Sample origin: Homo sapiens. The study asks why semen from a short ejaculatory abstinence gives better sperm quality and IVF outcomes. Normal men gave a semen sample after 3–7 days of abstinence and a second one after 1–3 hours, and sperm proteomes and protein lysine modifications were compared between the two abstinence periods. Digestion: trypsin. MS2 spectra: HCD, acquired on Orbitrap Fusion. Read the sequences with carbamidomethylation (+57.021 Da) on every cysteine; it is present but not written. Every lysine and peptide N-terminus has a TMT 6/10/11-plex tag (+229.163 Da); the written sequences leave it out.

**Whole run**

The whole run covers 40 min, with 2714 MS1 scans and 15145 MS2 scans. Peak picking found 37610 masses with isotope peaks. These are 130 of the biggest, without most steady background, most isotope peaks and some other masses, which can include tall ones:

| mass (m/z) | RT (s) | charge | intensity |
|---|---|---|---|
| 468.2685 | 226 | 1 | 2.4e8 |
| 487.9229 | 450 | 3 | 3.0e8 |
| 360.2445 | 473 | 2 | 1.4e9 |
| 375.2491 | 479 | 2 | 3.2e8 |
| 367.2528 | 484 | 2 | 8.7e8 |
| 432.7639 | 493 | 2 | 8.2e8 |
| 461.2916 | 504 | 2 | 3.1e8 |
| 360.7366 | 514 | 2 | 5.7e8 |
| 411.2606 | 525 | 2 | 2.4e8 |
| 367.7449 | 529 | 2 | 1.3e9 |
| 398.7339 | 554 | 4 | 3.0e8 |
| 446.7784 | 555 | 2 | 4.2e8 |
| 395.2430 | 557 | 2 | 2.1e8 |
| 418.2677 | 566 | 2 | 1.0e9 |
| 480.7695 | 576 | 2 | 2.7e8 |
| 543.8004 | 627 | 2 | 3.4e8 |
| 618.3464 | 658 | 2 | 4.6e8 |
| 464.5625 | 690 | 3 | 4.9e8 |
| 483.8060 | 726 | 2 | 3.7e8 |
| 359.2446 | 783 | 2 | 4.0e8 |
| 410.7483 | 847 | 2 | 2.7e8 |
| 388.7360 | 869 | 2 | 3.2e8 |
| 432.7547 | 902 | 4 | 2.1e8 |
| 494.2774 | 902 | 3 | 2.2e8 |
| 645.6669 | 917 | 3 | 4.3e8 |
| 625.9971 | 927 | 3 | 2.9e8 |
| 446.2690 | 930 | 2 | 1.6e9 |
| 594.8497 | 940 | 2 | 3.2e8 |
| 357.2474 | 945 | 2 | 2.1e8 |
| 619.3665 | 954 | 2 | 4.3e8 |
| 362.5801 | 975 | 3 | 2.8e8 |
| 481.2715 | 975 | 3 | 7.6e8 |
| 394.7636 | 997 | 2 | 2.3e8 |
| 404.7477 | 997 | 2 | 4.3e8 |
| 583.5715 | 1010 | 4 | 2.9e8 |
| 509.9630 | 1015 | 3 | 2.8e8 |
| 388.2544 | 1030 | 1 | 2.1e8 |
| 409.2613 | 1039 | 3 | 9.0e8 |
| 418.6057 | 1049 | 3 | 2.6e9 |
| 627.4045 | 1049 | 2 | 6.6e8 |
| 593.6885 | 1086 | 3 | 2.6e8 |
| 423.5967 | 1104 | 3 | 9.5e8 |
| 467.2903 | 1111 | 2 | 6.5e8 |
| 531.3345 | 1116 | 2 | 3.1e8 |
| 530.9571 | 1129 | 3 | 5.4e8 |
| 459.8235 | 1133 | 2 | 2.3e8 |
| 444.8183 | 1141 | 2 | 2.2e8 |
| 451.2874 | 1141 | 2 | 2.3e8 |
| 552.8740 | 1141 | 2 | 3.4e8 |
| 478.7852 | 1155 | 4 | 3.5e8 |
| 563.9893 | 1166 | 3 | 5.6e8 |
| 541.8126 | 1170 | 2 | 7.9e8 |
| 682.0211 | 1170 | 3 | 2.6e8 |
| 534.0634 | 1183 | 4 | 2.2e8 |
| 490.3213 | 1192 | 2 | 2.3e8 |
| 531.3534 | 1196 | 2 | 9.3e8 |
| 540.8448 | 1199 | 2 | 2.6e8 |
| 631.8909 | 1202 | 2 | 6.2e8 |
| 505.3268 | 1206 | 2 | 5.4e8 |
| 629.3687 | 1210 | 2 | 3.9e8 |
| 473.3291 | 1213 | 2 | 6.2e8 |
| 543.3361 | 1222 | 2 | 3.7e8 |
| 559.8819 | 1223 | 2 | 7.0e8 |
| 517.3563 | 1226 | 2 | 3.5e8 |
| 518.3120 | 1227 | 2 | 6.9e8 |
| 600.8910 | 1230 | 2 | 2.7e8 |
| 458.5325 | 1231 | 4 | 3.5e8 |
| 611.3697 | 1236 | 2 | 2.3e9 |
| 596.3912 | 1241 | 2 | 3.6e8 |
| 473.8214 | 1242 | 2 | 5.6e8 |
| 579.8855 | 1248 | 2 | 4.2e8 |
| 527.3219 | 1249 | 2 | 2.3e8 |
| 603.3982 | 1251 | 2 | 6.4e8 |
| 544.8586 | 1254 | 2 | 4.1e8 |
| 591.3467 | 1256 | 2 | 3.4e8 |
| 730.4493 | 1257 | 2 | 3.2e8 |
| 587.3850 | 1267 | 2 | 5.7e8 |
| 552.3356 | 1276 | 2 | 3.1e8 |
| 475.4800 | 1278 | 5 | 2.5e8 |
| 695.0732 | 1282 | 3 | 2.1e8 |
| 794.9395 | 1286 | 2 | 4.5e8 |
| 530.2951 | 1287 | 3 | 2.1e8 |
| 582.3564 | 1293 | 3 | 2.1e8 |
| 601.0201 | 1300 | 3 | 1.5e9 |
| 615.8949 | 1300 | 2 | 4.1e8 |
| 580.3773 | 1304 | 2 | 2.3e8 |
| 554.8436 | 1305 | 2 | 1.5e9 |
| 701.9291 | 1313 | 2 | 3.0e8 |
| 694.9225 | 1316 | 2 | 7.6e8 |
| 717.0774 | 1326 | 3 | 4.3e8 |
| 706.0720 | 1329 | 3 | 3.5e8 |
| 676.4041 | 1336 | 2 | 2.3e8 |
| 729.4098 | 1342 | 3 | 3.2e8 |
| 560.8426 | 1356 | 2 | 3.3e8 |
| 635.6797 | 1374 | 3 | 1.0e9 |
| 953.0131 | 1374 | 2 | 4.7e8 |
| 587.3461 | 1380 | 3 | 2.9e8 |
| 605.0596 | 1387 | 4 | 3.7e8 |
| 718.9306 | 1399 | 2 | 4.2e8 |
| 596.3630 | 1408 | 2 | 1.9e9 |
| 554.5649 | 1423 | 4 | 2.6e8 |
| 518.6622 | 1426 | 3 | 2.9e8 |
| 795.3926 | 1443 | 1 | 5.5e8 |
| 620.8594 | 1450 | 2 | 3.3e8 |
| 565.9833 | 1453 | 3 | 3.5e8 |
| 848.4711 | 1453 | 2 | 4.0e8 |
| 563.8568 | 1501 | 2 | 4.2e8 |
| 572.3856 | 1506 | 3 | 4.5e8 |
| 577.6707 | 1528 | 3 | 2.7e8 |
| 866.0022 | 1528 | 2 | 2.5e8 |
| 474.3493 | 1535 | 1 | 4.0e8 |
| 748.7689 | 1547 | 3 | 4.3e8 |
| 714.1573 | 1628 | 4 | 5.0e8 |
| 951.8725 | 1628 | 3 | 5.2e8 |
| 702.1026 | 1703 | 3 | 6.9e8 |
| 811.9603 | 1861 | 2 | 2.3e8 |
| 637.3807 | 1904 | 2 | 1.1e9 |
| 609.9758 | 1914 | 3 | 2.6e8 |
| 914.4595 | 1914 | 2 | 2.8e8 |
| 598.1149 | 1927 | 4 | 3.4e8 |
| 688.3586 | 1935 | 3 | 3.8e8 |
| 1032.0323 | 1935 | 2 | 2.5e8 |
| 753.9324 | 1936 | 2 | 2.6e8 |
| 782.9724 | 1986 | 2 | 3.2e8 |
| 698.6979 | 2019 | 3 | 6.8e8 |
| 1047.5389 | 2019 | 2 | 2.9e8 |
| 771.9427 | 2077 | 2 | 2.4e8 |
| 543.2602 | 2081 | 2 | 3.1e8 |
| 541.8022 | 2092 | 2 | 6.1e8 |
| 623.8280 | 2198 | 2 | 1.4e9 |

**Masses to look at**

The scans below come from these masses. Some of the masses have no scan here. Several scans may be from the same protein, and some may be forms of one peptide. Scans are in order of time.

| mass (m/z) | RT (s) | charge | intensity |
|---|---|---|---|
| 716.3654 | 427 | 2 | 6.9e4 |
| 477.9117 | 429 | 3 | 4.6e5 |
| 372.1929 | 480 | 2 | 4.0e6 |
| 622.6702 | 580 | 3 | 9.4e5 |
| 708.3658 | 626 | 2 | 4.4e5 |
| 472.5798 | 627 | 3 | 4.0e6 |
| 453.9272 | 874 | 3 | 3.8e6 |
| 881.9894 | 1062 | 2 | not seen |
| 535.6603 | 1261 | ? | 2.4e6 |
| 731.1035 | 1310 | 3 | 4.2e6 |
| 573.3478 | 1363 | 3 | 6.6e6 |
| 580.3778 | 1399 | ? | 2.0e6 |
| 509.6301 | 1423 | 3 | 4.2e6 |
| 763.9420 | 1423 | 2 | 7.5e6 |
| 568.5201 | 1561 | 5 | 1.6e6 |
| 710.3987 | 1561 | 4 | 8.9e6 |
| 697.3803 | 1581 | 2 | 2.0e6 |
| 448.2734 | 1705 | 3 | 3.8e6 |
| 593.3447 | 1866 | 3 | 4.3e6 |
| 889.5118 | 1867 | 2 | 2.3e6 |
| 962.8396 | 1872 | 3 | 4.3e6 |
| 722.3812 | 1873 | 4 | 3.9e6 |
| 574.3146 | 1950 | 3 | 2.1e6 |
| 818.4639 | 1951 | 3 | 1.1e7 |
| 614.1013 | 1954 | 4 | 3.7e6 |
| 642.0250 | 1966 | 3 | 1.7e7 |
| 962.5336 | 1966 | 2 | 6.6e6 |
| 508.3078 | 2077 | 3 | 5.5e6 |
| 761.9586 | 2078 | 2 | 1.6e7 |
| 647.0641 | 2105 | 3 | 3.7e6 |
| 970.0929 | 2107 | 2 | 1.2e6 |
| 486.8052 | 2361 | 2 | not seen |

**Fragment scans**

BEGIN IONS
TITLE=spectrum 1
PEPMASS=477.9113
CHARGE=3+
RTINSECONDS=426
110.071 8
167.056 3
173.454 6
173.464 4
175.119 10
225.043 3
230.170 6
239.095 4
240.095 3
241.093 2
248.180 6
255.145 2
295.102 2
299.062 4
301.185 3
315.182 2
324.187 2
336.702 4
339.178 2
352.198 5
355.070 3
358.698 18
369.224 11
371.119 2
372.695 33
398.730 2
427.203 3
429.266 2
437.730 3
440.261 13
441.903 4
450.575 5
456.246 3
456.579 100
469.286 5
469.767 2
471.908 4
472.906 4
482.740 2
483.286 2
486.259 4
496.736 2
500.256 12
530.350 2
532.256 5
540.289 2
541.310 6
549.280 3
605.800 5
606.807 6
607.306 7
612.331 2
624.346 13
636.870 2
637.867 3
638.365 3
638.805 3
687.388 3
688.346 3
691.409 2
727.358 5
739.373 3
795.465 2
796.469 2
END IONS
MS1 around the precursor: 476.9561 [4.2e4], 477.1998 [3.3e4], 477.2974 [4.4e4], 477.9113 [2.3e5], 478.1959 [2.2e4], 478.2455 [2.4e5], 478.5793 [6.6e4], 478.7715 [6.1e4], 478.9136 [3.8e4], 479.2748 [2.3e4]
Annotation:
175.119,y1 +R
369.224,y3 +PP
440.261,y4 +A
541.310,y5 +T
688.346,y6 +M(ox)
315.182,b3++ +NRE
372.695,b4++ +D
496.736,b6++ +M(ox)T
532.256,b7++ +A
255.145,y2-NH3
352.198,y3-NH3
624.346,y6-CH4SO
739.373,y7-CH4SO
483.286,b2-NH3
612.331,b3-NH3
727.358,b4-NH3
456.579,p-CH4SO+++
471.908,p-H2O+++
230.170,intact tag
Sequence: NREDM(ox)TAPPR
Estimated confidence: secure

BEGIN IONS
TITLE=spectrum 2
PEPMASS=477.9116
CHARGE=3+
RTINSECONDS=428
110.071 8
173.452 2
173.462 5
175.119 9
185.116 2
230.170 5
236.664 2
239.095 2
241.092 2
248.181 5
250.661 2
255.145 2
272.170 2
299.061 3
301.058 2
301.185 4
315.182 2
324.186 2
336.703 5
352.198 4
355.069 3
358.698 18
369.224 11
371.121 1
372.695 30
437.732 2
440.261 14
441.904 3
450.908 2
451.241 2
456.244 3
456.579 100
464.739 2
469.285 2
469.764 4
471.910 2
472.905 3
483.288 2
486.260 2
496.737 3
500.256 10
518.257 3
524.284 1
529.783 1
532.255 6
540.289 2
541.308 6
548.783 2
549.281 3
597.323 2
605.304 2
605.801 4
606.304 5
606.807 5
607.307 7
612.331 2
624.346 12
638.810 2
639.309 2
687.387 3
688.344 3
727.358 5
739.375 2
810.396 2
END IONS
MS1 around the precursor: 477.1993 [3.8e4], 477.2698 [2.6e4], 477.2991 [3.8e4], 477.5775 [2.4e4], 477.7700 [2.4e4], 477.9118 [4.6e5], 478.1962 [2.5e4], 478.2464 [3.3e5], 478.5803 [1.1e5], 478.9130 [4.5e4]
The same precursor as scan 1 and at about the same time. Shared peaks include scan 1's b4++, b6++, b7++, y1, y3, y4, y5 and y6.
Annotation:
175.119,y1 +R
272.170,y2 +P
369.224,y3 +P
185.116,y3++
440.261,y4 +A
541.308,y5 +T
688.344,y6 +M(ox)
250.661,b2++ +NR
315.182,b3++ +E
372.695,b4++ +D
496.737,b6++ +M(ox)T
532.255,b7++ +A
255.145,y2-NH3
352.198,y3-NH3
524.284,y5-NH3
624.346,y6-CH4SO
739.375,y7-CH4SO
483.288,b2-NH3
612.331,b3-NH3
727.358,b4-NH3
456.579,p-CH4SO+++
471.910,p-H2O+++
230.170,intact tag
Sequence: NREDM(ox)TAPPR
Estimated confidence: secure

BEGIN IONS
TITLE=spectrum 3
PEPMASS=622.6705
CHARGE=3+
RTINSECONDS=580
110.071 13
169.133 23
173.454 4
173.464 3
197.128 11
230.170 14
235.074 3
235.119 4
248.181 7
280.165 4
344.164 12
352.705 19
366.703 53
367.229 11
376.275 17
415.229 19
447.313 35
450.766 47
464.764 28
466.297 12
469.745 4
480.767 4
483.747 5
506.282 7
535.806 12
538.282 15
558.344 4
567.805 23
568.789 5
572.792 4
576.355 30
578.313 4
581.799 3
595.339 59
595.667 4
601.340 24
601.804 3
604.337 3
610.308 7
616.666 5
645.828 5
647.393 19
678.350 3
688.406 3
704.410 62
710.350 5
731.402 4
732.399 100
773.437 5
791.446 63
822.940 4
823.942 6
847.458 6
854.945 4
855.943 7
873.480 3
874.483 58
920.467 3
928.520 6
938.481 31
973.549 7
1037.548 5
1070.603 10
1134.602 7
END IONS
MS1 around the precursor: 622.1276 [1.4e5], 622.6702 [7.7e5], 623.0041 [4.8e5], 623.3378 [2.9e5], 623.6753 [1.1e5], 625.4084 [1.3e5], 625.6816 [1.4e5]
Annotation:
376.275,y1 +K
447.313,y2 +A
576.355,y3 +E
647.393,y4 +A
704.410,y5 +G
791.446,y6 +S
938.481,y7 +M(ox)
469.745,y7++
1037.548,y8 +V
1134.602,y9 +P
567.805,y9++
367.229,b1 +H
466.297,b2 +V
595.339,b3 +E
732.399,b4 +H
366.703,b4++
415.229,b5++ +P
928.520,b6 +V
464.764,b6++
538.282,b7++ +M(ox)
581.799,b8++ +S
610.308,b9++ +G
645.828,b10++ +A
710.350,b11++ +E
558.344,y3-H2O
280.165,y3-NH3++
773.437,y6-H2O
874.483,y7-CH4SO
920.467,y7-H2O
973.549,y8-CH4SO
1070.603,y9-CH4SO
535.806,y9-CH4SO++
572.792,b8-H2O++
601.340,p-CH4SO+++
616.666,p-H2O+++
169.133,internal-PV-CO
197.128,internal-PV
235.074,internal-M(ox)S
235.119,internal-HP
344.164,internal-PVM(ox)
110.071,immonium H
230.170,intact tag
Sequence: HVEHPVM(ox)SGAEAK
Estimated confidence: secure

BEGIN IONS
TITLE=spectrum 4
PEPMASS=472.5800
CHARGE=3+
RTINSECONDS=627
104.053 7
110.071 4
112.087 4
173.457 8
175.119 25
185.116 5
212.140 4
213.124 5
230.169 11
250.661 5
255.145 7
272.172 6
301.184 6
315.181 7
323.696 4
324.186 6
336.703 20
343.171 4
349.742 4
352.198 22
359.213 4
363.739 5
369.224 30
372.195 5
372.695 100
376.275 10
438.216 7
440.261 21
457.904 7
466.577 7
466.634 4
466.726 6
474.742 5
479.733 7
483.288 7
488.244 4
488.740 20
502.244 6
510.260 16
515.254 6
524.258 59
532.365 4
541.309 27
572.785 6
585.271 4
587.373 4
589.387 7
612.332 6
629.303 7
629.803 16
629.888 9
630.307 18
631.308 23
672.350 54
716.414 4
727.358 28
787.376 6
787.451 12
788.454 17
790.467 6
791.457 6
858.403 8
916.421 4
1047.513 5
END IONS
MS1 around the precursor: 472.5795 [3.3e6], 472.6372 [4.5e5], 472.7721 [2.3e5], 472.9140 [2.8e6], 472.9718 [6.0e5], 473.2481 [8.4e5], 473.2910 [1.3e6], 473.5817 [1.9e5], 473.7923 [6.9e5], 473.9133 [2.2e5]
Compared with scan 1, this peptide measures about 15.99 Da lighter. Recurring here: that scan's b3++, b4++, y1, y3, y4 and y5. Moved by the same mass, divided by the ion's charge: scan 1's b6++ to 488.740, b7++ to 524.258, y6 to 672.350.
Annotation:
175.119,y1 +R
272.172,y2 +P
369.224,y3 +P
185.116,y3++
440.261,y4 +A
541.309,y5 +T
672.350,y6 +M
787.376,y7 +D
916.421,y8 +E
250.661,b2++ +NR
315.181,b3++ +E
372.695,b4++ +D
438.216,b5++ +M
488.740,b6++ +T
1047.513,b7 +A
524.258,b7++
572.785,b8++ +P
255.145,y2-NH3
352.198,y3-NH3
483.288,b2-NH3
612.332,b3-NH3
727.358,b4-NH3
858.403,b5-NH3
479.733,b6-H2O++
515.254,b7-H2O++
466.577,p-H2O+++
104.053,immonium M
112.087,immonium R-NH3
230.169,intact tag
Sequence: NREDMTAPPR
Estimated confidence: secure

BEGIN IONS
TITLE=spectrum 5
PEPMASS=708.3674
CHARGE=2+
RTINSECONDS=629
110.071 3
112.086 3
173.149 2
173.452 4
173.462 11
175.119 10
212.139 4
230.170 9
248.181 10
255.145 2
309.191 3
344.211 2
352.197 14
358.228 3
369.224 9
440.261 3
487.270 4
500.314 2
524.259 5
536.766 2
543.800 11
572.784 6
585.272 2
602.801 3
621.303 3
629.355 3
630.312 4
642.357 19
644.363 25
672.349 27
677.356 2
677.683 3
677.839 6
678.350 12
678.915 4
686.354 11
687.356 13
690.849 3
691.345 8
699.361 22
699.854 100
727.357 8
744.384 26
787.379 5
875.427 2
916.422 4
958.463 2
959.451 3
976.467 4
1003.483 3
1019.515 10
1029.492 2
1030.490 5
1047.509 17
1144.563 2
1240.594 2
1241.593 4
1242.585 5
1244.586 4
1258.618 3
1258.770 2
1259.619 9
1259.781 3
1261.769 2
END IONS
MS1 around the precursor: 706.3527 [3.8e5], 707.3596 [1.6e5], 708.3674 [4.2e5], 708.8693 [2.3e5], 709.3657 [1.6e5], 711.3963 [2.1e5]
Same neutral mass as scan 4, in a different charge state and at about the same time. The peaks in common include that scan's b7++, b8++, y1, y3, y4, y6, y7 and y8.
Annotation:
175.119,y1 +R
369.224,y3 +PP
440.261,y4 +A
672.349,y6 +MT
787.379,y7 +D
916.422,y8 +E
536.766,y9++ +R
344.211,b1 +N
500.314,b2 +R
629.355,b3 +E
744.384,b4 +D
875.427,b5 +M
976.467,b6 +T
1047.509,b7 +A
524.259,b7++
1144.563,b8 +P
572.784,b8++
621.303,b9++ +P
255.145,y2-NH3
352.197,y3-NH3
727.357,b4-NH3
958.463,b6-H2O
959.451,b6-NH3
1029.492,b7-H2O
1030.490,b7-NH3
1019.515,a7
699.361,p-H2O++
699.854,p-NH3++
112.086,immonium R-NH3
230.170,intact tag
Sequence: NREDMTAPPR
Estimated confidence: secure

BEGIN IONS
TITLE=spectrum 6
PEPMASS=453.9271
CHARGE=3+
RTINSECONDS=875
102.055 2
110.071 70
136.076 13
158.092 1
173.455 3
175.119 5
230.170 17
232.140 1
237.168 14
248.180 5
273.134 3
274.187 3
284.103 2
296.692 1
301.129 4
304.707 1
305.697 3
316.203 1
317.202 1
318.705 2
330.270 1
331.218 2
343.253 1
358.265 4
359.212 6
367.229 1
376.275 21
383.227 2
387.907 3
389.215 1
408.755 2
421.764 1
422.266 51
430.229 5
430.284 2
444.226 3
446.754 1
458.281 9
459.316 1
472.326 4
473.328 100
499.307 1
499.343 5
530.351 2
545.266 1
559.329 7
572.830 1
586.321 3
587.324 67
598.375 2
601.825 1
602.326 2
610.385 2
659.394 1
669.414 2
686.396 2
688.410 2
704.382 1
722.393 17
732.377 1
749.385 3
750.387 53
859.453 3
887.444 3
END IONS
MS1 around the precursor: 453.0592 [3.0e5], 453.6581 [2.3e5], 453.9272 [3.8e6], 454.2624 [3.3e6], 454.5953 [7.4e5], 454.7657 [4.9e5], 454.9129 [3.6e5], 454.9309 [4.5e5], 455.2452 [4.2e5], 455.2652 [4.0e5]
Annotation:
376.275,y1 +K
473.328,y2 +P
237.168,y2++
610.385,y3 +H
305.697,y3++
359.212,b1 +E
458.281,b2 +V
587.324,b3 +E
750.387,b4 +Y
887.444,b5 +H
444.226,b5++
358.265,y1-H2O
732.377,b4-H2O
331.218,a1
430.284,a2
559.329,a3
722.393,a4
859.453,a5
273.134,internal-YH-CO
301.129,internal-YH
102.055,immonium E
110.071,immonium H
136.076,immonium Y
230.170,intact tag
Sequence: EVEYHPK
Estimated confidence: secure

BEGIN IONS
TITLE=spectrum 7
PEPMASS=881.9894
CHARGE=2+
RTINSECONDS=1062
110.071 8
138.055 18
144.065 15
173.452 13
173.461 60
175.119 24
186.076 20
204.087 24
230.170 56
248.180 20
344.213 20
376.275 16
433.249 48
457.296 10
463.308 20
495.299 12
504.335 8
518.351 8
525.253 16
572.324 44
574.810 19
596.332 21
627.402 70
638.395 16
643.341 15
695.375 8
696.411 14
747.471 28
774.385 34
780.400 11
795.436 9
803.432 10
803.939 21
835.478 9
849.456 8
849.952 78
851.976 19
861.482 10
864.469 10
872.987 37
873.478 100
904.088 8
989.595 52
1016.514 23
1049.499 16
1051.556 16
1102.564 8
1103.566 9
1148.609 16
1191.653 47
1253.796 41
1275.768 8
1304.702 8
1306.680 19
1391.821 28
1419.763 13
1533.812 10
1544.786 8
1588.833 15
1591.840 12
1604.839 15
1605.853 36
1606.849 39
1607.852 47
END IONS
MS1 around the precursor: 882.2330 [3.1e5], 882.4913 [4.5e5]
Annotation:
175.119,y1 +R
747.471,y5
989.595,y7 +IE
495.299,y7++
1191.653,y9 +SD
596.332,y9++
1306.680,y10 +D
1419.763,y11 +L
344.213,b1 +N
457.296,b2 +L
572.324,b3 +D
774.385,b5 +SD
1016.514,b7 +IE
872.987,p-H2O++
873.478,p-NH3++
230.170,intact tag
Sequence: NLDSDIEGSAKR
Estimated confidence: secure

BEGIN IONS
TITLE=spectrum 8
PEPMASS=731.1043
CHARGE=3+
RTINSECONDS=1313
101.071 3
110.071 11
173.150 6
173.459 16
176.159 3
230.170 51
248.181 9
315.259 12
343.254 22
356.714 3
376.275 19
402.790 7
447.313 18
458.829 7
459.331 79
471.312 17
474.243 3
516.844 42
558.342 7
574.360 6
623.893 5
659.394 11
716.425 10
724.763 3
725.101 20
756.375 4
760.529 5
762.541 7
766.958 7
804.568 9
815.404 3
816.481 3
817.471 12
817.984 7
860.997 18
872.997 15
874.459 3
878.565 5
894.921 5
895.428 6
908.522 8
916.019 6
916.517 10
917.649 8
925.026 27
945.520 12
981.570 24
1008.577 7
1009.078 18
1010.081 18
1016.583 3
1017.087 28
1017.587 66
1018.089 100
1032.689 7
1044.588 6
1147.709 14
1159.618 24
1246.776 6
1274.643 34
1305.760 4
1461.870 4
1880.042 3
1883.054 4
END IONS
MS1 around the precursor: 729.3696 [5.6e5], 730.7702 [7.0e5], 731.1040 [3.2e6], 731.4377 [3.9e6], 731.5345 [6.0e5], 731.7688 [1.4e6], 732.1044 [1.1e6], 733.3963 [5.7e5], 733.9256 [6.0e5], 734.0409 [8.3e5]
Annotation:
376.275,y1 +K
447.313,y2 +A
804.568,y3 +K
402.790,y3++
917.649,y4 +L
459.331,y4++
1032.689,y5 +D
516.844,y5++
1147.709,y6 +D
574.360,y6++
1246.776,y7 +V
623.893,y7++
1461.870,y9 +SQ
766.958,y10++ +A
860.997,y12++ +ST
925.026,y13++ +Q
343.254,b1 +L
471.312,b2 +Q
558.342,b3 +S
659.394,b4 +T
945.520,b7 +ASQ
1044.588,b8 +V
1159.618,b9 +D
1274.643,b10 +D
872.997,b12++ +LK
908.522,b13++ +A
916.019,y13-H2O++
916.517,y13-NH3++
315.259,a1
725.101,p-H2O+++
101.071,immonium Q
230.170,intact tag
Sequence: LQSTASQVDDLKAK
Estimated confidence: secure

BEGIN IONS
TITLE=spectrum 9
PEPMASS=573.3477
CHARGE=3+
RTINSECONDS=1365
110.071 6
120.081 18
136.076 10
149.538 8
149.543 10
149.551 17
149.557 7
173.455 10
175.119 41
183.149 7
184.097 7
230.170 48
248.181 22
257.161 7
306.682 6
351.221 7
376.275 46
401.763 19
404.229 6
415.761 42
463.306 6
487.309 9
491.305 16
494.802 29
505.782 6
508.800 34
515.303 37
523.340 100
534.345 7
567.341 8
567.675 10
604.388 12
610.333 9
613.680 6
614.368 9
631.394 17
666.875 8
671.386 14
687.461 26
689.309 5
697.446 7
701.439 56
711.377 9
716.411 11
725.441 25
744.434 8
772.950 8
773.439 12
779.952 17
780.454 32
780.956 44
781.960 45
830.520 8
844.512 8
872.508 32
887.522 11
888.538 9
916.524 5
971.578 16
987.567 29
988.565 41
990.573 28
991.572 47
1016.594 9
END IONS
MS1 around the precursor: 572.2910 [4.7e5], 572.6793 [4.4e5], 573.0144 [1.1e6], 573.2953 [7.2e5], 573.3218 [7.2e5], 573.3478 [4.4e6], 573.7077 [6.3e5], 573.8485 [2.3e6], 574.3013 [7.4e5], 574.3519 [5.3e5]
Annotation:
376.275,y1 +K
491.305,y2 +D
604.388,y3 +L
701.439,y4 +P
351.221,y4++
887.522,y5 +W
830.520,b3 +KNE
415.761,b3++
1016.594,b4 +W
508.800,b4++
671.386,b7++ +PLD
567.341,p-NH3+++
230.170,intact tag
567.675,p-NH3+++ iso1
Sequence: KNEWPLDK as its M+1 isotope
Estimated confidence: secure

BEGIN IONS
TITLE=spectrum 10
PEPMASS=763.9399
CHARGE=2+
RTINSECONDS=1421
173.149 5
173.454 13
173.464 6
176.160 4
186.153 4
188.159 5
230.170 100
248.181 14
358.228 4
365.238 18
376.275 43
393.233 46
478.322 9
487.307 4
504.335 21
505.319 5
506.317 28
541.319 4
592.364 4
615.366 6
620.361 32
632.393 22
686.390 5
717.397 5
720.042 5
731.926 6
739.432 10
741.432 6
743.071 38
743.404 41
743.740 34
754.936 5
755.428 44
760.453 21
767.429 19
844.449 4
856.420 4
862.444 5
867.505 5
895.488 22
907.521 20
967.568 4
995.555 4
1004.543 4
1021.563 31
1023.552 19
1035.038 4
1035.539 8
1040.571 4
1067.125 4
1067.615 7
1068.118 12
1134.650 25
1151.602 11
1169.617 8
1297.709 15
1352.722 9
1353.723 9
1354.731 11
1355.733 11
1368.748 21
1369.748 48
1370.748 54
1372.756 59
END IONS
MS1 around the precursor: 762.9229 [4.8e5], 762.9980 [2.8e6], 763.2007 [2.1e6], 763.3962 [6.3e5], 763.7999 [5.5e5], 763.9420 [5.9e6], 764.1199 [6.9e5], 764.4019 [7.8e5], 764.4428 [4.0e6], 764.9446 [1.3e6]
Annotation:
376.275,y1 +K
504.335,y2 +Q
632.393,y3 +Q
760.453,y4 +Q
907.521,y5 +F
1021.563,y6 +N
1134.650,y7 +L
393.233,b1 +Y
506.317,b2 +L
620.361,b3 +N
767.429,b4 +F
895.488,b5 +Q
1023.552,b6 +Q
1151.602,b7 +Q
487.307,y2-NH3
615.366,y3-NH3
1004.543,y6-NH3
365.238,a1
478.322,a2
592.364,a3
739.432,a4
995.555,a6
754.936,p-H2O++
755.428,p-NH3++
230.170,intact tag
Sequence: YLNFQQQK
Estimated confidence: secure

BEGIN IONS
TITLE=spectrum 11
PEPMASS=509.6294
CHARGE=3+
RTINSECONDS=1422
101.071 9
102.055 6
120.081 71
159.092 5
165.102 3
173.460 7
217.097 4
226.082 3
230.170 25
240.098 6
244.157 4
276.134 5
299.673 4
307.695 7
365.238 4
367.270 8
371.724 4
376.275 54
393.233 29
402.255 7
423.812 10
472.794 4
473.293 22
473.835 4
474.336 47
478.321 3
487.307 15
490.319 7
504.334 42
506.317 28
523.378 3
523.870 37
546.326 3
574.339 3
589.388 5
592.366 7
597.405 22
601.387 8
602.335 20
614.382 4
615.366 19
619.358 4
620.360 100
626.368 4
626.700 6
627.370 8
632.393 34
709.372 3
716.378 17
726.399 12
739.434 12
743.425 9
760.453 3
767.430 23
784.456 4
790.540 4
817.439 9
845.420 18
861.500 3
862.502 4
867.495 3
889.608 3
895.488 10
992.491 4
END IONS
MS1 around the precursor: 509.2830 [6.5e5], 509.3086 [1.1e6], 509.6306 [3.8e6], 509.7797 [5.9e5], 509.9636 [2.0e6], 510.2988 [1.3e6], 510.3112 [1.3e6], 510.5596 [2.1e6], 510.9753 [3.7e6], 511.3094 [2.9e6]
The same neutral mass as scan 10, at another charge and at about the same time. Shared peaks include that scan's b2, b3, b4, b5, y1, y2, y3 and y4.
Annotation:
376.275,y1 +K
504.334,y2 +Q
632.393,y3 +Q
760.453,y4 +Q
393.233,b1 +Y
506.317,b2 +L
620.360,b3 +N
767.430,b4 +F
895.488,b5 +Q
487.307,y2-NH3
244.157,y2-NH3++
614.382,y3-H2O
615.366,y3-NH3
743.425,y4-NH3
365.238,a1
478.321,a2
592.366,a3
739.434,a4
867.495,a5
276.134,internal-FQ
101.071,immonium Q
120.081,immonium F
230.170,intact tag
Sequence: YLNFQQQK
Estimated confidence: secure
Another precursor seems to contribute: TAAENEFVTLKK (4+), giving b2 402.255, b3 473.293, b4 602.335, b5 716.378, b6 845.420, b7 992.491

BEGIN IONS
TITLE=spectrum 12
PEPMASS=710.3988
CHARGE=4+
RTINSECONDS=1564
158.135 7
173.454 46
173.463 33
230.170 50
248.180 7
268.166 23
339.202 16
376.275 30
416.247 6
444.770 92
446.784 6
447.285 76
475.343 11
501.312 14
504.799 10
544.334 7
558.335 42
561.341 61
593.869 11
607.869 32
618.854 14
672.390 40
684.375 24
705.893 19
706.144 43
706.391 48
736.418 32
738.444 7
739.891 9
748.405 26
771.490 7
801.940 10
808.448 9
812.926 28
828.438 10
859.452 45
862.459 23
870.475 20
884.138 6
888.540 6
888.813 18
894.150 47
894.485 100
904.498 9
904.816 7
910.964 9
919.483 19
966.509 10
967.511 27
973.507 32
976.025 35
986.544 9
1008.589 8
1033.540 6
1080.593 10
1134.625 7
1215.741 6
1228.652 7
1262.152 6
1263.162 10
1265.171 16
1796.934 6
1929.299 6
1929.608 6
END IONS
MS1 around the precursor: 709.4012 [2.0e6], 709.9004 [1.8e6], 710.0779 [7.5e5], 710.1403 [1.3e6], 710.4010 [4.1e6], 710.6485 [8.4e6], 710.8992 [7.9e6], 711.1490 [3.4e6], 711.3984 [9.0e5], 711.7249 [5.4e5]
Annotation:
376.275,y1 +K
447.285,y3++ +CK
1008.589,y4 +D
504.799,y4++
561.341,y5++ +I
618.854,y6++ +D
684.375,y7++ +M
748.405,y8++ +Q
812.926,y9++ +E
862.459,y10++ +V
919.483,y11++ +N
976.025,y12++ +I
1033.540,y13++ +D
808.448,y14+++ +K
416.247,b1 +W
888.540,b3 +KD
444.770,b3++
501.312,b4++ +I
558.335,b5++ +N
607.869,b6++ +V
672.390,b7++ +E
736.418,b8++ +Q
801.940,b9++ +M
859.452,b10++ +D
973.507,b12++ +ID
739.891,y8-NH3++
910.964,y11-NH3++
967.511,y12-NH3++
705.893,p-H2O++++
706.144,p-NH3++++
230.170,intact tag
706.391,p-NH3++++ iso1
Sequence: WKDINVEQMDIDCKK
Estimated confidence: secure

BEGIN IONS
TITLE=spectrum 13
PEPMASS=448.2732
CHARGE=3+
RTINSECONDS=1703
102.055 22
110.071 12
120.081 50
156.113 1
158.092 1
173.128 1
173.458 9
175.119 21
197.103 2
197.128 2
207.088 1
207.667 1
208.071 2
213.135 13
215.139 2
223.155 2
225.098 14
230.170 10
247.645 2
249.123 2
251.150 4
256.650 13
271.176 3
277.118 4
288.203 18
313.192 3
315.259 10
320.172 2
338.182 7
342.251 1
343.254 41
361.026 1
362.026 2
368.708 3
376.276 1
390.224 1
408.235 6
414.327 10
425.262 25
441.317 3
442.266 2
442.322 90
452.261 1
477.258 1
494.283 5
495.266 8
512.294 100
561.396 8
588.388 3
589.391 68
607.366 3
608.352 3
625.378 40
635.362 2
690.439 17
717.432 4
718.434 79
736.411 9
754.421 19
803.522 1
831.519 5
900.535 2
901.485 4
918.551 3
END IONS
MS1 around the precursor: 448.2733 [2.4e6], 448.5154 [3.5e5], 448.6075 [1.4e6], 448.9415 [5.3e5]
Annotation:
175.119,y1 +R
288.203,y2 +L
425.262,y3 +H
213.135,y3++
512.294,y4 +S
256.650,y4++
625.378,y5 +I
313.192,y5++
754.421,y6 +E
901.485,y7 +F
343.254,b1 +L
442.322,b2 +V
589.391,b3 +F
718.434,b4 +E
831.519,b5 +I
918.551,b6 +S
158.092,y1-NH3
271.176,y2-NH3
408.235,y3-NH3
494.283,y4-H2O
495.266,y4-NH3
247.645,y4-H2O++
607.366,y5-H2O
608.352,y5-NH3
736.411,y6-H2O
368.708,y6-H2O++
900.535,b6-H2O
315.259,a1
414.327,a2
561.396,a3
690.439,a4
803.522,a5
442.266,p-H2O+++
197.103,internal-SH-CO
207.088,internal-SH-H2O
223.155,internal-HL-CO
225.098,internal-SH
249.123,internal-FE-CO
251.150,internal-HL
277.118,internal-FE
320.172,internal-ISH-H2O
338.182,internal-ISH
102.055,immonium E
110.071,immonium H
120.081,immonium F
230.170,intact tag
Sequence: LVFEISHLR
Estimated confidence: secure

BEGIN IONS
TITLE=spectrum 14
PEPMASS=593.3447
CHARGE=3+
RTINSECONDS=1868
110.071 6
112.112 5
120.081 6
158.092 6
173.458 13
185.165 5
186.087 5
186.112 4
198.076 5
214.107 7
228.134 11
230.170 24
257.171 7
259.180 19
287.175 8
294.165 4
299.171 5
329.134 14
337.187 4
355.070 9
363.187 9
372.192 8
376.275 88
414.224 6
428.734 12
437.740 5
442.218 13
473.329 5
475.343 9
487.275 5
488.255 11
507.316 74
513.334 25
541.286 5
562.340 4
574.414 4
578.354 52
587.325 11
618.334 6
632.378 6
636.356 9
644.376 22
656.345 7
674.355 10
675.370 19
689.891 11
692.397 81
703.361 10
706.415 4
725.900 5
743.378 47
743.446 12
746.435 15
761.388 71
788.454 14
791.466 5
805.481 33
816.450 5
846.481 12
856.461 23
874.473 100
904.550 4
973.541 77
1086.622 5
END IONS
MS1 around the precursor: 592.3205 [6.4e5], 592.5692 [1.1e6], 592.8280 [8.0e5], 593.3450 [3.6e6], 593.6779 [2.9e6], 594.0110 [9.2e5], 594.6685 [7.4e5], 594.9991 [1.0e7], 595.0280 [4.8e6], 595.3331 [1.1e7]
Annotation:
376.275,y1 +K
507.316,y2 +M
578.354,y3 +A
692.397,y4 +N
805.481,y5 +I
904.550,y6 +V
488.255,b2 +EE
587.325,b3 +V
674.355,b4 +S
761.388,b5 +S
874.473,b6 +L
973.541,b7 +V
1086.622,b8 +I
675.370,y4-NH3
788.454,y5-NH3
656.345,b4-H2O
743.378,b5-H2O
856.461,b6-H2O
846.481,a6
158.092,internal-NA-CO
186.087,internal-NA
228.134,internal-IN
299.171,internal-INA
230.170,intact tag
Sequence: EEVSSLVINAMK
Estimated confidence: secure

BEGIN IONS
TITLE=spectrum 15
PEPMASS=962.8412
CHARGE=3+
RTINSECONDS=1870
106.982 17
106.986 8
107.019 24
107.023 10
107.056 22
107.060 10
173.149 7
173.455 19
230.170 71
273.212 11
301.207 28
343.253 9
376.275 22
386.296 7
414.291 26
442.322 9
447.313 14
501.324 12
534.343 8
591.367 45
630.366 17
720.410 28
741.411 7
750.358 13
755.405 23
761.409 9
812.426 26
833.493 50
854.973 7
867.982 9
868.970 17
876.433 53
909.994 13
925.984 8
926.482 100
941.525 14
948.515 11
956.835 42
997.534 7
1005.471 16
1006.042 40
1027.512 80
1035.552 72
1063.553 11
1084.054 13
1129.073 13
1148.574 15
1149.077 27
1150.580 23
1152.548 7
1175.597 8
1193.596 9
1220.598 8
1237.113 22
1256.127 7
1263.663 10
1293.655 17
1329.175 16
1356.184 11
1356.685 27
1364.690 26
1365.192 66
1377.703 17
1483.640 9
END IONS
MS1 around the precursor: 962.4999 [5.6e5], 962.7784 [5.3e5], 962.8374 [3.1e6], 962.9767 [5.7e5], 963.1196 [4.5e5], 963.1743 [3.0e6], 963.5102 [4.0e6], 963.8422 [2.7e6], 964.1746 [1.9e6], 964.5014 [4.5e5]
Annotation:
376.275,y1 +K
447.313,y2 +A
534.343,y3 +S
591.367,y4 +G
720.410,y5 +E
833.493,y6 +I
948.515,y7 +D
1035.552,y8 +S
1150.580,y9 +D
1263.663,y10 +L
1377.703,y11 +N
867.982,y12++ +K
941.525,y13++ +F
1006.042,y14++ +E
1063.553,y15++ +D
1129.073,y16++ +M
1193.596,y17++ +E
1237.113,y18++ +S
1293.655,y19++ +L
301.207,b1 +A
414.291,b2 +L
501.324,b3 +S
630.366,b4 +E
761.409,b5 +M
876.433,b6 +D
1005.471,b7 +E
1152.548,b8 +F
755.405,b9++ +K
812.426,b10++ +N
868.970,b11++ +L
926.482,b12++ +D
1027.512,b14++ +SD
1084.054,b15++ +I
1148.574,b16++ +E
1220.598,b18++ +GS
1256.127,b19++ +A
997.534,y14-NH3++
273.212,a1
386.296,a2
956.835,p-H2O+++
230.170,intact tag
1149.077,b16++ iso1
Sequence: ALSEMDEFKNLDSDIEGSAK
Estimated confidence: secure

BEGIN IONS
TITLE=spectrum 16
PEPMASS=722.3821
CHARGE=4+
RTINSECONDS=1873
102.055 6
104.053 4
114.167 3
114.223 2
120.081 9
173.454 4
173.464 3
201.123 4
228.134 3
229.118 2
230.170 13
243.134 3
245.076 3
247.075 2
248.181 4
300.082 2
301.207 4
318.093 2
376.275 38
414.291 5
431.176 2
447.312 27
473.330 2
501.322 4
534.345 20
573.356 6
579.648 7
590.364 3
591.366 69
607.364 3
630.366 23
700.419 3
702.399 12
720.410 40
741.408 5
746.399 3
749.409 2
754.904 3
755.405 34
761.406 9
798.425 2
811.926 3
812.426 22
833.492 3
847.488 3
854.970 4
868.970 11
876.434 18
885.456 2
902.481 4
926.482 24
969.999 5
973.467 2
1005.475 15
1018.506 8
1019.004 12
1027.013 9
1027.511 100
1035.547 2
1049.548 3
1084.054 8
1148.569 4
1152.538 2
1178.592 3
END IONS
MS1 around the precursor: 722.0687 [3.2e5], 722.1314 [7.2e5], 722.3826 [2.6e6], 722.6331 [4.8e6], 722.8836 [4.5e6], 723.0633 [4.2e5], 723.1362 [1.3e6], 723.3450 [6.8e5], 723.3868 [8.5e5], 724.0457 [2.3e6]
Same neutral mass as scan 15, in a different charge state and at about the same time. Shared peaks include scan 15's b16++, y1, y2, y3, y4, y5, y6 and y8.
Annotation:
376.275,y1 +K
447.312,y2 +A
534.345,y3 +S
591.366,y4 +G
720.410,y5 +E
833.492,y6 +I
1035.547,y8 +SD
301.207,b1 +A
414.291,b2 +L
501.322,b3 +S
630.366,b4 +E
761.406,b5 +M
876.434,b6 +D
1005.475,b7 +E
1152.538,b8 +F
755.405,b9++ +K
812.426,b10++ +N
868.970,b11++ +L
926.482,b12++ +D
969.999,b13++ +S
1027.511,b14++ +D
1084.054,b15++ +I
1148.569,b16++ +E
573.356,y4-H2O
702.399,y5-H2O
746.399,b9-H2O++
1019.004,b14-NH3++
473.330,a3
201.123,internal-LS
228.134,internal-NL
229.118,internal-LD
243.134,internal-IE
245.076,internal-DE
247.075,internal-MD
300.082,internal-DSD-H2O
318.093,internal-DSD
431.176,internal-LDSD
700.419,internal-KNLD
102.055,immonium E
104.053,immonium M
120.081,immonium F
230.170,intact tag
Sequence: ALSEMDEFKNLDSDIEGSAK
Estimated confidence: secure

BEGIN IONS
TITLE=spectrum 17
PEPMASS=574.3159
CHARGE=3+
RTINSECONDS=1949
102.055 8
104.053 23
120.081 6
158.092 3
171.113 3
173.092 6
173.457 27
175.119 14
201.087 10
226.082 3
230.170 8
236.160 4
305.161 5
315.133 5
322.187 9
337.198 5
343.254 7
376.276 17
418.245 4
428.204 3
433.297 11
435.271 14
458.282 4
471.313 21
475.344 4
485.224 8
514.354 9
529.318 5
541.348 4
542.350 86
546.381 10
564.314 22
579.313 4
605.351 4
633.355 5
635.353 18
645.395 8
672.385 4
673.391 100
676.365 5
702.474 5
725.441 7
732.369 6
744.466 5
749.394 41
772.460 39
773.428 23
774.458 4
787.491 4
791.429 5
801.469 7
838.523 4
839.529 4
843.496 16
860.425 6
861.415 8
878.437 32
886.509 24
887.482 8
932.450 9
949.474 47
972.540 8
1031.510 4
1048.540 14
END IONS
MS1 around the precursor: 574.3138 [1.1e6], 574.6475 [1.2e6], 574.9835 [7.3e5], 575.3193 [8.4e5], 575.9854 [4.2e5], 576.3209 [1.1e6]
Annotation:
175.119,y1 +R
322.187,y2 +F
435.271,y3 +L
564.314,y4 +E
635.353,y5 +A
749.394,y6 +N
878.437,y7 +E
949.474,y8 +A
1048.540,y9 +V
343.254,b1 +I
471.313,b2 +Q
542.350,b3 +A
673.391,b4 +M
772.460,b5 +V
843.496,b6 +A
972.540,b7 +E
158.092,y1-NH3
305.161,y2-NH3
418.245,y3-NH3
732.369,y6-NH3
860.425,y7-H2O
861.415,y7-NH3
932.450,y8-NH3
1031.510,y9-NH3
514.354,a3
645.395,a4
744.466,a5
171.113,internal-VA
173.092,internal-AE-CO
201.087,internal-AE
102.055,immonium E
104.053,immonium M
120.081,immonium F
230.170,intact tag
Sequence: IQAMVAENAELFR
Estimated confidence: secure

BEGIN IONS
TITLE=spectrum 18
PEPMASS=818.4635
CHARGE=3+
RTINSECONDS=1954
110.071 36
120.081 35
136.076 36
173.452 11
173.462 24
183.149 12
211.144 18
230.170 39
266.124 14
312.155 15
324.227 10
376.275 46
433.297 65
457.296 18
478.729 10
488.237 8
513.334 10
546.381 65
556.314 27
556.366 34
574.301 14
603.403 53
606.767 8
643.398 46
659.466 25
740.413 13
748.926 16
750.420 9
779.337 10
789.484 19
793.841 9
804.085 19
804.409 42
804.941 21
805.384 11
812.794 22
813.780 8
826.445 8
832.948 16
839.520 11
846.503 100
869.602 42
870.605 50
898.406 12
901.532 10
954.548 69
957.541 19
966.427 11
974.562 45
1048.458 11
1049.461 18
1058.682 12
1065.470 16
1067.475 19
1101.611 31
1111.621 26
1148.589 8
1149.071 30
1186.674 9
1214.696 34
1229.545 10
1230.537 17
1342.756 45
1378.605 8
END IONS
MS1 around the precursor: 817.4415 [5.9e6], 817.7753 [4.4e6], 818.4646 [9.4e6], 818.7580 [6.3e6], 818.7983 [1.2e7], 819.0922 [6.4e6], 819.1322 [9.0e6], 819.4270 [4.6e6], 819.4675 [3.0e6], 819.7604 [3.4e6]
Annotation:
376.275,y1 +K
546.381,y3 +GI
603.403,y4 +G
789.484,y5 +W
846.503,y6 +G
974.562,y7 +Q
1111.621,y8 +H
556.314,y8++
750.420,y11++ +FLQ
457.296,b3 +AGV
556.366,b4 +V
643.398,b5 +S
839.520,b7 +PV
954.548,b8 +D
1101.611,b9 +F
1214.696,b10 +L
1342.756,b11 +Q
740.413,b12++ +H
832.948,b14++ +QG
957.541,y7-NH3
266.124,internal-QH
312.155,internal-PVD
110.071,immonium H
120.081,immonium F
230.170,intact tag
Sequence: AGVVSPVDFLQHQGWGGIK
Estimated confidence: secure

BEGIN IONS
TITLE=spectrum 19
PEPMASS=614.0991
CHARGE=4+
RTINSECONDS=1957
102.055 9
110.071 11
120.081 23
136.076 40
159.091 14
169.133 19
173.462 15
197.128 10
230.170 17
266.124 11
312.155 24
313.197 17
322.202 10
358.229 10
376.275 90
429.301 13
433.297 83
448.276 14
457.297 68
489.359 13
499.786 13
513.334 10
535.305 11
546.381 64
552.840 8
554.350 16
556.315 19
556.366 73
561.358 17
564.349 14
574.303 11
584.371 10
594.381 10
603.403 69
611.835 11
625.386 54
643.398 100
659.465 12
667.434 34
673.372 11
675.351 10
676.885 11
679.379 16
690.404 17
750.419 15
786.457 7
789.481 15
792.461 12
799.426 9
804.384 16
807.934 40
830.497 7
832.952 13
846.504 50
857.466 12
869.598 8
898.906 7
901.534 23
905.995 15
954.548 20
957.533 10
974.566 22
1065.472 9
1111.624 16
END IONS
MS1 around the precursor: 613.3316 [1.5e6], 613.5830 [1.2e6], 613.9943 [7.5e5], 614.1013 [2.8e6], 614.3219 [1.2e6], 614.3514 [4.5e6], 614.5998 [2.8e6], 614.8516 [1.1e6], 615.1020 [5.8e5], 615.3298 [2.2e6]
The same neutral mass as scan 18, at another charge and at about the same time. Shared peaks include that scan's y3, y4, y5, y6, y7, y8, y8++ and y11++.
Annotation:
376.275,y1 +K
489.359,y2 +I
546.381,y3 +G
603.403,y4 +G
789.481,y5 +W
846.504,y6 +G
974.566,y7 +Q
1111.624,y8 +H
556.315,y8++
676.885,y10++ +LQ
750.419,y11++ +F
807.934,y12++ +D
857.466,y13++ +V
905.995,y14++ +P
358.229,b2 +AG
457.297,b3 +V
556.366,b4 +V
643.398,b5 +S
954.548,b8 +PVD
832.952,b14++
957.533,y7-NH3
611.835,y9-NH3++
799.426,y12-NH3++
625.386,b5-H2O
429.301,a3
169.133,internal-PV-CO
197.128,internal-PV
266.124,internal-QH
312.155,internal-PVD
110.071,immonium H
120.081,immonium F
159.091,immonium W
230.170,intact tag
Sequence: AGVVSPVDFLQHQGWGGIK
Estimated confidence: secure

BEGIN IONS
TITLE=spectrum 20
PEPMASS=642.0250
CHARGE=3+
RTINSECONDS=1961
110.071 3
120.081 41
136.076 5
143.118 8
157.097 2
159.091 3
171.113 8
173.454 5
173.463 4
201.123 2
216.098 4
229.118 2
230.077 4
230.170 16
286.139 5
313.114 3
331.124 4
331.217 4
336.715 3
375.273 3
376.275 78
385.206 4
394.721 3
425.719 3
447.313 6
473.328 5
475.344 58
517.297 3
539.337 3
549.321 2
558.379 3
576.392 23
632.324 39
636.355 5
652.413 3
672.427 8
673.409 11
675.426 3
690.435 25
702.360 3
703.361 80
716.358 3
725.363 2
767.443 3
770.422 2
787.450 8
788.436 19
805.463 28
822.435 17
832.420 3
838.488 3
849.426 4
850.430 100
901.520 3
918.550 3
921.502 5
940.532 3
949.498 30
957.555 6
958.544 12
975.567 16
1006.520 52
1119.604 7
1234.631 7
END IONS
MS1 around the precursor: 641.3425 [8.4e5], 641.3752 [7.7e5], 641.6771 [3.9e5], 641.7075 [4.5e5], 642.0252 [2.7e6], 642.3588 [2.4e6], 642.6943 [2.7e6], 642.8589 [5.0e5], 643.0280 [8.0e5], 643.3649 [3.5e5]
Annotation:
376.275,y1 +K
475.344,y2 +V
576.392,y3 +T
690.435,y4 +N
805.463,y5 +D
918.550,y6 +L
975.567,y7 +G
331.217,b1 +T
517.297,b2 +W
632.324,b3 +D
703.361,b4 +A
850.430,b5 +F
949.498,b6 +V
1006.520,b7 +G
1119.604,b8 +L
1234.631,b9 +D
558.379,y3-H2O
672.427,y4-H2O
673.409,y4-NH3
336.715,y4-H2O++
787.450,y5-H2O
788.436,y5-NH3
394.721,y5-NH3++
901.520,y6-NH3
957.555,y7-H2O
958.544,y7-NH3
832.420,b5-H2O
822.435,a5
921.502,a6
636.355,p-NH3+++
143.118,internal-GL-CO
157.097,internal-VG
171.113,internal-GL
201.123,internal-TV
216.098,internal-NT
229.118,internal-LD
230.077,internal-DN
286.139,internal-GLD
313.114,internal-DNT-H2O
331.124,internal-DNT
385.206,internal-VGLD
120.081,immonium F
159.091,immonium W
230.170,intact tag
Sequence: TWDAFVGLDNTVK
Estimated confidence: secure

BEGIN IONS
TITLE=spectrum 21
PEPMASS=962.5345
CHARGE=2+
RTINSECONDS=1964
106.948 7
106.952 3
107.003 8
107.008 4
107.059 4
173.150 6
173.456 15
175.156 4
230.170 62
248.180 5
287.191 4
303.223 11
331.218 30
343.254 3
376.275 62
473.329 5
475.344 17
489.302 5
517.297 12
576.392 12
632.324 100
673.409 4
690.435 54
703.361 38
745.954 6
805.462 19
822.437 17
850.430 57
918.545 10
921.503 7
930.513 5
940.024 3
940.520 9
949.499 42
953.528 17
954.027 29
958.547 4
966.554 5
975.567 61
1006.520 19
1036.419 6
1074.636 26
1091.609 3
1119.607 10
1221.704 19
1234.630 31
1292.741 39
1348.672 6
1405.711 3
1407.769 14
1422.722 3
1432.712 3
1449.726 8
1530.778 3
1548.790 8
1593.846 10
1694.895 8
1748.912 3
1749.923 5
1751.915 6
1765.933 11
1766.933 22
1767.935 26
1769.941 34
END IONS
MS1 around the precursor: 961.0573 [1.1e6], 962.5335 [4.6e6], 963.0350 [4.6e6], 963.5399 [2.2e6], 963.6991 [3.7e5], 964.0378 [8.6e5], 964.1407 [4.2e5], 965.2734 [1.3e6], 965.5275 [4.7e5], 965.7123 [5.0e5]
The same neutral mass as scan 20, in a different charge state and at about the same time. Recurring here: that scan's b9, y1, y2, y3, y4, y5, y6 and y7.
Annotation:
376.275,y1 +K
475.344,y2 +V
576.392,y3 +T
690.435,y4 +N
805.462,y5 +D
918.545,y6 +L
975.567,y7 +G
1074.636,y8 +V
1221.704,y9 +F
1292.741,y10 +A
1407.769,y11 +D
1593.846,y12 +W
331.218,b1 +T
517.297,b2 +W
632.324,b3 +D
703.361,b4 +A
850.430,b5 +F
949.499,b6 +V
1006.520,b7 +G
1119.607,b8 +L
1234.630,b9 +D
1348.672,b10 +N
1449.726,b11 +T
1548.790,b12 +V
673.409,y4-NH3
958.547,y7-NH3
1530.778,b12-H2O
303.223,a1
489.302,a2
822.437,a5
921.503,a6
1091.609,a8
953.528,p-H2O++
954.027,p-NH3++
230.170,intact tag
Sequence: TWDAFVGLDNTVK
Estimated confidence: secure

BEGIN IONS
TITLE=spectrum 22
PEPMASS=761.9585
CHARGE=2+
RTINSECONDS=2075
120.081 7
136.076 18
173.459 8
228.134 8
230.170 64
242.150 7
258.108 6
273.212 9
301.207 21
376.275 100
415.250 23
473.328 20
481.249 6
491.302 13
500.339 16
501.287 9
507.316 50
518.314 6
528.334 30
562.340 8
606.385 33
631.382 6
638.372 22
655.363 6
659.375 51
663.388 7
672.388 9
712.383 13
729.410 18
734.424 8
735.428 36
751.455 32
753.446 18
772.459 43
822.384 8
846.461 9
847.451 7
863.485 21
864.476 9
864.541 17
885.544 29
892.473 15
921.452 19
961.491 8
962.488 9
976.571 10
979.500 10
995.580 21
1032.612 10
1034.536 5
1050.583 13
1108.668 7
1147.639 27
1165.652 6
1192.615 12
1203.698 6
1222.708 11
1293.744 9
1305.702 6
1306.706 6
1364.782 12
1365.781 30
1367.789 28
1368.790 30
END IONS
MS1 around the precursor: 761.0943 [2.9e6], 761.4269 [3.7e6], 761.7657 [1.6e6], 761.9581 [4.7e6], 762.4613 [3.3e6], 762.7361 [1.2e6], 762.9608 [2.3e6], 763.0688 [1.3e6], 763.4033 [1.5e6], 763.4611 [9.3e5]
Annotation:
376.275,y1 +K
491.302,y2 +D
638.372,y3 +F
751.455,y4 +L
864.541,y5 +I
995.580,y6 +M
1108.668,y7 +L
1222.708,y8 +N
301.207,b1 +A
415.250,b2 +N
528.334,b3 +L
659.375,b4 +M
772.459,b5 +I
885.544,b6 +L
1032.612,b7 +F
1147.639,b8 +D
734.424,y4-NH3
273.212,a1
500.339,a3
631.382,a4
753.446,p-NH3++
228.134,internal-NL
120.081,immonium F
230.170,intact tag
Sequence: ANLMILFDK
Estimated confidence: secure

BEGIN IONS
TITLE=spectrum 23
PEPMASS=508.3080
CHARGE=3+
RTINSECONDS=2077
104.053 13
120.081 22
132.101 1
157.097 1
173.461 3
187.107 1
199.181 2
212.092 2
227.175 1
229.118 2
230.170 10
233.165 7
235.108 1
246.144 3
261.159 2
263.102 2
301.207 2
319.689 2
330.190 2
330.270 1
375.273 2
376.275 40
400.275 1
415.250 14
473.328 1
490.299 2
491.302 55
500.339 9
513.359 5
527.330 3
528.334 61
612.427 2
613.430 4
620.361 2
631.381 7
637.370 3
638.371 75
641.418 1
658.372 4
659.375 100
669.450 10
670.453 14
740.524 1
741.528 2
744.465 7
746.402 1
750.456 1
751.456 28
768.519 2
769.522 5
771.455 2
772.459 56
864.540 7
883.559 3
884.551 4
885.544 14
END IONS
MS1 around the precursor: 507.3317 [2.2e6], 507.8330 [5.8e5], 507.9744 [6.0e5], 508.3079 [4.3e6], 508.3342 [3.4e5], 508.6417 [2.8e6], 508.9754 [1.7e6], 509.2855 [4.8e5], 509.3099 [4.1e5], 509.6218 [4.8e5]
The same neutral mass as scan 22, at another charge and at about the same time. The peaks in common include scan 22's b4, b5, b6, y1, y2, y3, y4 and y5.
Annotation:
376.275,y1 +K
491.302,y2 +D
638.371,y3 +F
319.689,y3++
751.456,y4 +L
864.540,y5 +I
301.207,b1 +A
415.250,b2 +N
528.334,b3 +L
659.375,b4 +M
772.459,b5 +I
885.544,b6 +L
620.361,y3-H2O
500.339,a3
631.381,a4
744.465,a5
199.181,internal-IL-CO
227.175,internal-IL
233.165,internal-LF-CO
235.108,internal-FD-CO
261.159,internal-LF
263.102,internal-FD
104.053,immonium M
120.081,immonium F
230.170,intact tag
Sequence: ANLMILFDK
Estimated confidence: secure

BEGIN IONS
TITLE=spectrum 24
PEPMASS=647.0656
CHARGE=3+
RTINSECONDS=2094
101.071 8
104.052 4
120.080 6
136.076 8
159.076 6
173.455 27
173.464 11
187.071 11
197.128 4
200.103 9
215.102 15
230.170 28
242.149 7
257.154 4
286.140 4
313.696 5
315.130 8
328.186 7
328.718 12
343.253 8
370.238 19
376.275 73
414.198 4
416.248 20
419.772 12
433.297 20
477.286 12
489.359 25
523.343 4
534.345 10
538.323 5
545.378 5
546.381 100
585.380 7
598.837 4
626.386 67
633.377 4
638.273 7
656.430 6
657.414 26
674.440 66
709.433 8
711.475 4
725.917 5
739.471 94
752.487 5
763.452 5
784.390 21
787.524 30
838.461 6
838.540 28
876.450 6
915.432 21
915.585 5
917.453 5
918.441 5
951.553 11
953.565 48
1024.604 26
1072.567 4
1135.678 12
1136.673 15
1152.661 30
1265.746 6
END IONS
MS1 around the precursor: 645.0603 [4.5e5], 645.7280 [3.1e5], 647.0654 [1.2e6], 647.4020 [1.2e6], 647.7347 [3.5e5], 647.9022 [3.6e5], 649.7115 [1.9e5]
Annotation:
376.275,y1 +K
489.359,y2 +I
546.381,y3 +G
674.440,y4 +Q
787.524,y5 +L
915.585,y6 +Q
416.248,b1 +W
626.386,b3 +PL
739.471,b4 +I
838.540,b5 +V
953.565,b6 +D
1024.604,b7 +A
1152.661,b8 +Q
1265.746,b9 +L
656.430,y4-H2O
711.475,a4
159.076,internal-DA-CO
187.071,internal-DA
200.103,internal-AQ
215.102,internal-VD
242.149,internal-QL
286.140,internal-VDA
315.130,internal-DAQ
328.186,internal-IVD
414.198,internal-VDAQ
538.323,internal-PLIVD
101.071,immonium Q
230.170,intact tag
Sequence: WPLIVDAQLQGIK
Estimated confidence: secure

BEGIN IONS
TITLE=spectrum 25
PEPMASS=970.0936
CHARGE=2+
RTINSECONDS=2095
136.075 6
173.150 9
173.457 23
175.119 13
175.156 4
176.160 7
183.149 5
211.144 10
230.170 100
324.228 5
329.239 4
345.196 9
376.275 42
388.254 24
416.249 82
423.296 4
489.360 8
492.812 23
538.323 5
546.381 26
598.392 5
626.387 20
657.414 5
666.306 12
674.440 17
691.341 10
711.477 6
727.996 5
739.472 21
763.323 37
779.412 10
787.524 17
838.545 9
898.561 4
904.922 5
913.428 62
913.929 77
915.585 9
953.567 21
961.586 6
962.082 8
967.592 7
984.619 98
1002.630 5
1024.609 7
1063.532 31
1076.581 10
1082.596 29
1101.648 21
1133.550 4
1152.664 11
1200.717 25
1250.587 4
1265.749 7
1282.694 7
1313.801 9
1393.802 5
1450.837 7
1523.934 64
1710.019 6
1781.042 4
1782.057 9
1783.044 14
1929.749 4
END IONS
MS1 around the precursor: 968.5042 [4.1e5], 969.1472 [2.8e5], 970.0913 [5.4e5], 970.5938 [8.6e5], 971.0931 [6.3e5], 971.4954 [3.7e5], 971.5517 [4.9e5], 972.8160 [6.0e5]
The same neutral mass as scan 24, in a different charge state and at about the same time. Recurring here: scan 24's b8, b9, y1, y2, y3, y4, y5 and y6.
Annotation:
376.275,y1 +K
489.360,y2 +I
546.381,y3 +G
674.440,y4 +Q
787.524,y5 +L
915.585,y6 +Q
1101.648,y8 +DA
1200.717,y9 +V
1313.801,y10 +I
1523.934,y12 +PL
416.249,b1 +W
626.387,b3 +PL
739.472,b4 +I
838.545,b5 +V
953.567,b6 +D
1024.609,b7 +A
1152.664,b8 +Q
1265.749,b9 +L
1393.802,b10 +Q
1450.837,b11 +G
898.561,y6-NH3
388.254,a1
598.392,a3
711.477,a4
961.586,p-NH3++
183.149,internal-PL-CO
211.144,internal-PL
324.228,internal-PLI
423.296,internal-PLIV
538.323,internal-PLIVD
230.170,intact tag
962.082,p-NH3++ iso1
Sequence: WPLIVDAQLQGIK
Estimated confidence: secure

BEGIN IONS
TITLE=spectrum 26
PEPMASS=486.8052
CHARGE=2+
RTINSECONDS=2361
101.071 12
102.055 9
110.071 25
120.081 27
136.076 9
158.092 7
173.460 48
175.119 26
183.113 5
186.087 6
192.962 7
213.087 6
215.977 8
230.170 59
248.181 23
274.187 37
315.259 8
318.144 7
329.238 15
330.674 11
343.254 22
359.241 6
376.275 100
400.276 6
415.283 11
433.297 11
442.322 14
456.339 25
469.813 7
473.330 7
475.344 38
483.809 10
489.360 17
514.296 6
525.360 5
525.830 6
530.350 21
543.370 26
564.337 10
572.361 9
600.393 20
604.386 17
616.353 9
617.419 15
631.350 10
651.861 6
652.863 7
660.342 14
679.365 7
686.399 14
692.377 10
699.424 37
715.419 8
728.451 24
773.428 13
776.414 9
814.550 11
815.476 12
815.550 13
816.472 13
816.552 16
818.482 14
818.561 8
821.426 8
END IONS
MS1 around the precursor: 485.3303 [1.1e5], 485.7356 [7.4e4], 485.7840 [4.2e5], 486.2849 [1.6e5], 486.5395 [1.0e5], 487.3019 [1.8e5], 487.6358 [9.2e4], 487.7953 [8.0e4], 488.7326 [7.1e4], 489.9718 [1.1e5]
Annotation:
175.119,y1 +R
274.187,y2 +V
343.254,b1 +I
699.424,b5
158.092,y1-NH3
315.259,a1
102.055,immonium E
230.170,intact tag
Sequence: IELGGVR
Estimated confidence: uncertain
Other contenders: VLGTPTR - outside chance
Different peptides fit this precursor.

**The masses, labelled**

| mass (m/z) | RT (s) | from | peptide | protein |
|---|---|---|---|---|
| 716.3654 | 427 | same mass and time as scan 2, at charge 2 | NREDM(ox)TAPPR | DNAH17 |
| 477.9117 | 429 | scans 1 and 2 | NREDM(ox)TAPPR | DNAH17 |
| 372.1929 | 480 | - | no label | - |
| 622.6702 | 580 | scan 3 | HVEHPVM(ox)SGAEAK | DNAH17 |
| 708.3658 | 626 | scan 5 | NREDMTAPPR | DNAH17 |
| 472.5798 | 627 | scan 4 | NREDMTAPPR | DNAH17 |
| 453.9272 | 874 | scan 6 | EVEYHPK | DNAH17 |
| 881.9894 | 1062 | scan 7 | NLDSDIEGSAKR | DNAH17 |
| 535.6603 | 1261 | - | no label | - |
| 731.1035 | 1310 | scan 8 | LQSTASQVDDLKAK | DNAH17 |
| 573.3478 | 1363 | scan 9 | KNEWPLDK as its M+1 isotope | DNAH17 (or a close relative) |
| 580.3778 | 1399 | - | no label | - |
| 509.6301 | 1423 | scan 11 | YLNFQQQK | DNAH17 |
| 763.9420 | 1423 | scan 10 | YLNFQQQK | DNAH17 |
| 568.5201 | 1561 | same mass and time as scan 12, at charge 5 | WKDINVEQMDIDCKK | DNAH17 |
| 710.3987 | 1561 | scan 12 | WKDINVEQMDIDCKK | DNAH17 |
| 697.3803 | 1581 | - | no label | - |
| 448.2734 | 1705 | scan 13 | LVFEISHLR | DNAH17 |
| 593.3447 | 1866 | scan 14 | EEVSSLVINAMK | DNAH17 |
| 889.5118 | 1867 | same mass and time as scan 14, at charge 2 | EEVSSLVINAMK | DNAH17 |
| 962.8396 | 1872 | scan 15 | ALSEMDEFKNLDSDIEGSAK | DNAH17 |
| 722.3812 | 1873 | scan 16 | ALSEMDEFKNLDSDIEGSAK | DNAH17 |
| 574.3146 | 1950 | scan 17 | IQAMVAENAELFR | DNAH17 |
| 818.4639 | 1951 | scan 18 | AGVVSPVDFLQHQGWGGIK | DNAH17 |
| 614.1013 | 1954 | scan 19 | AGVVSPVDFLQHQGWGGIK | DNAH17 |
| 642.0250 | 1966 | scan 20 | TWDAFVGLDNTVK | DNAH17 |
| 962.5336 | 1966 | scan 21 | TWDAFVGLDNTVK | DNAH17 |
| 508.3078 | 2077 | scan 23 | ANLMILFDK | DNAH17 |
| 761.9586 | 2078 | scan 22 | ANLMILFDK | DNAH17 |
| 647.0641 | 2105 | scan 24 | WPLIVDAQLQGIK | DNAH17 |
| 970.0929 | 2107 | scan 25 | WPLIVDAQLQGIK | DNAH17 |
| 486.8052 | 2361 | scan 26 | IELGGVR (uncertain) | DNAH17, if the peptide is right |

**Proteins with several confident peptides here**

- Scans 1, 2, 3, 4, 5, 6, 7, 8, 9, 10, 11, 12, 13, 14, 15, 16, 17, 18, 19, 20, 21, 22, 23, 24 and 25: 16 peptides of Dynein axonemal heavy chain 17 (DNAH17, Q9UFH2). These scans cover residues 608-620, 687-694, 839-851, 967-978, 1301-1315, 1329-1341, 2241-2249, 2289-2297, 3052-3065, 3438-3450, 3518-3524, 3760-3799, 4342-4349 and 4360-4369 of its 4462 residues. 1 of the peptides could also come from a close relative. Scan 26 may belong here too.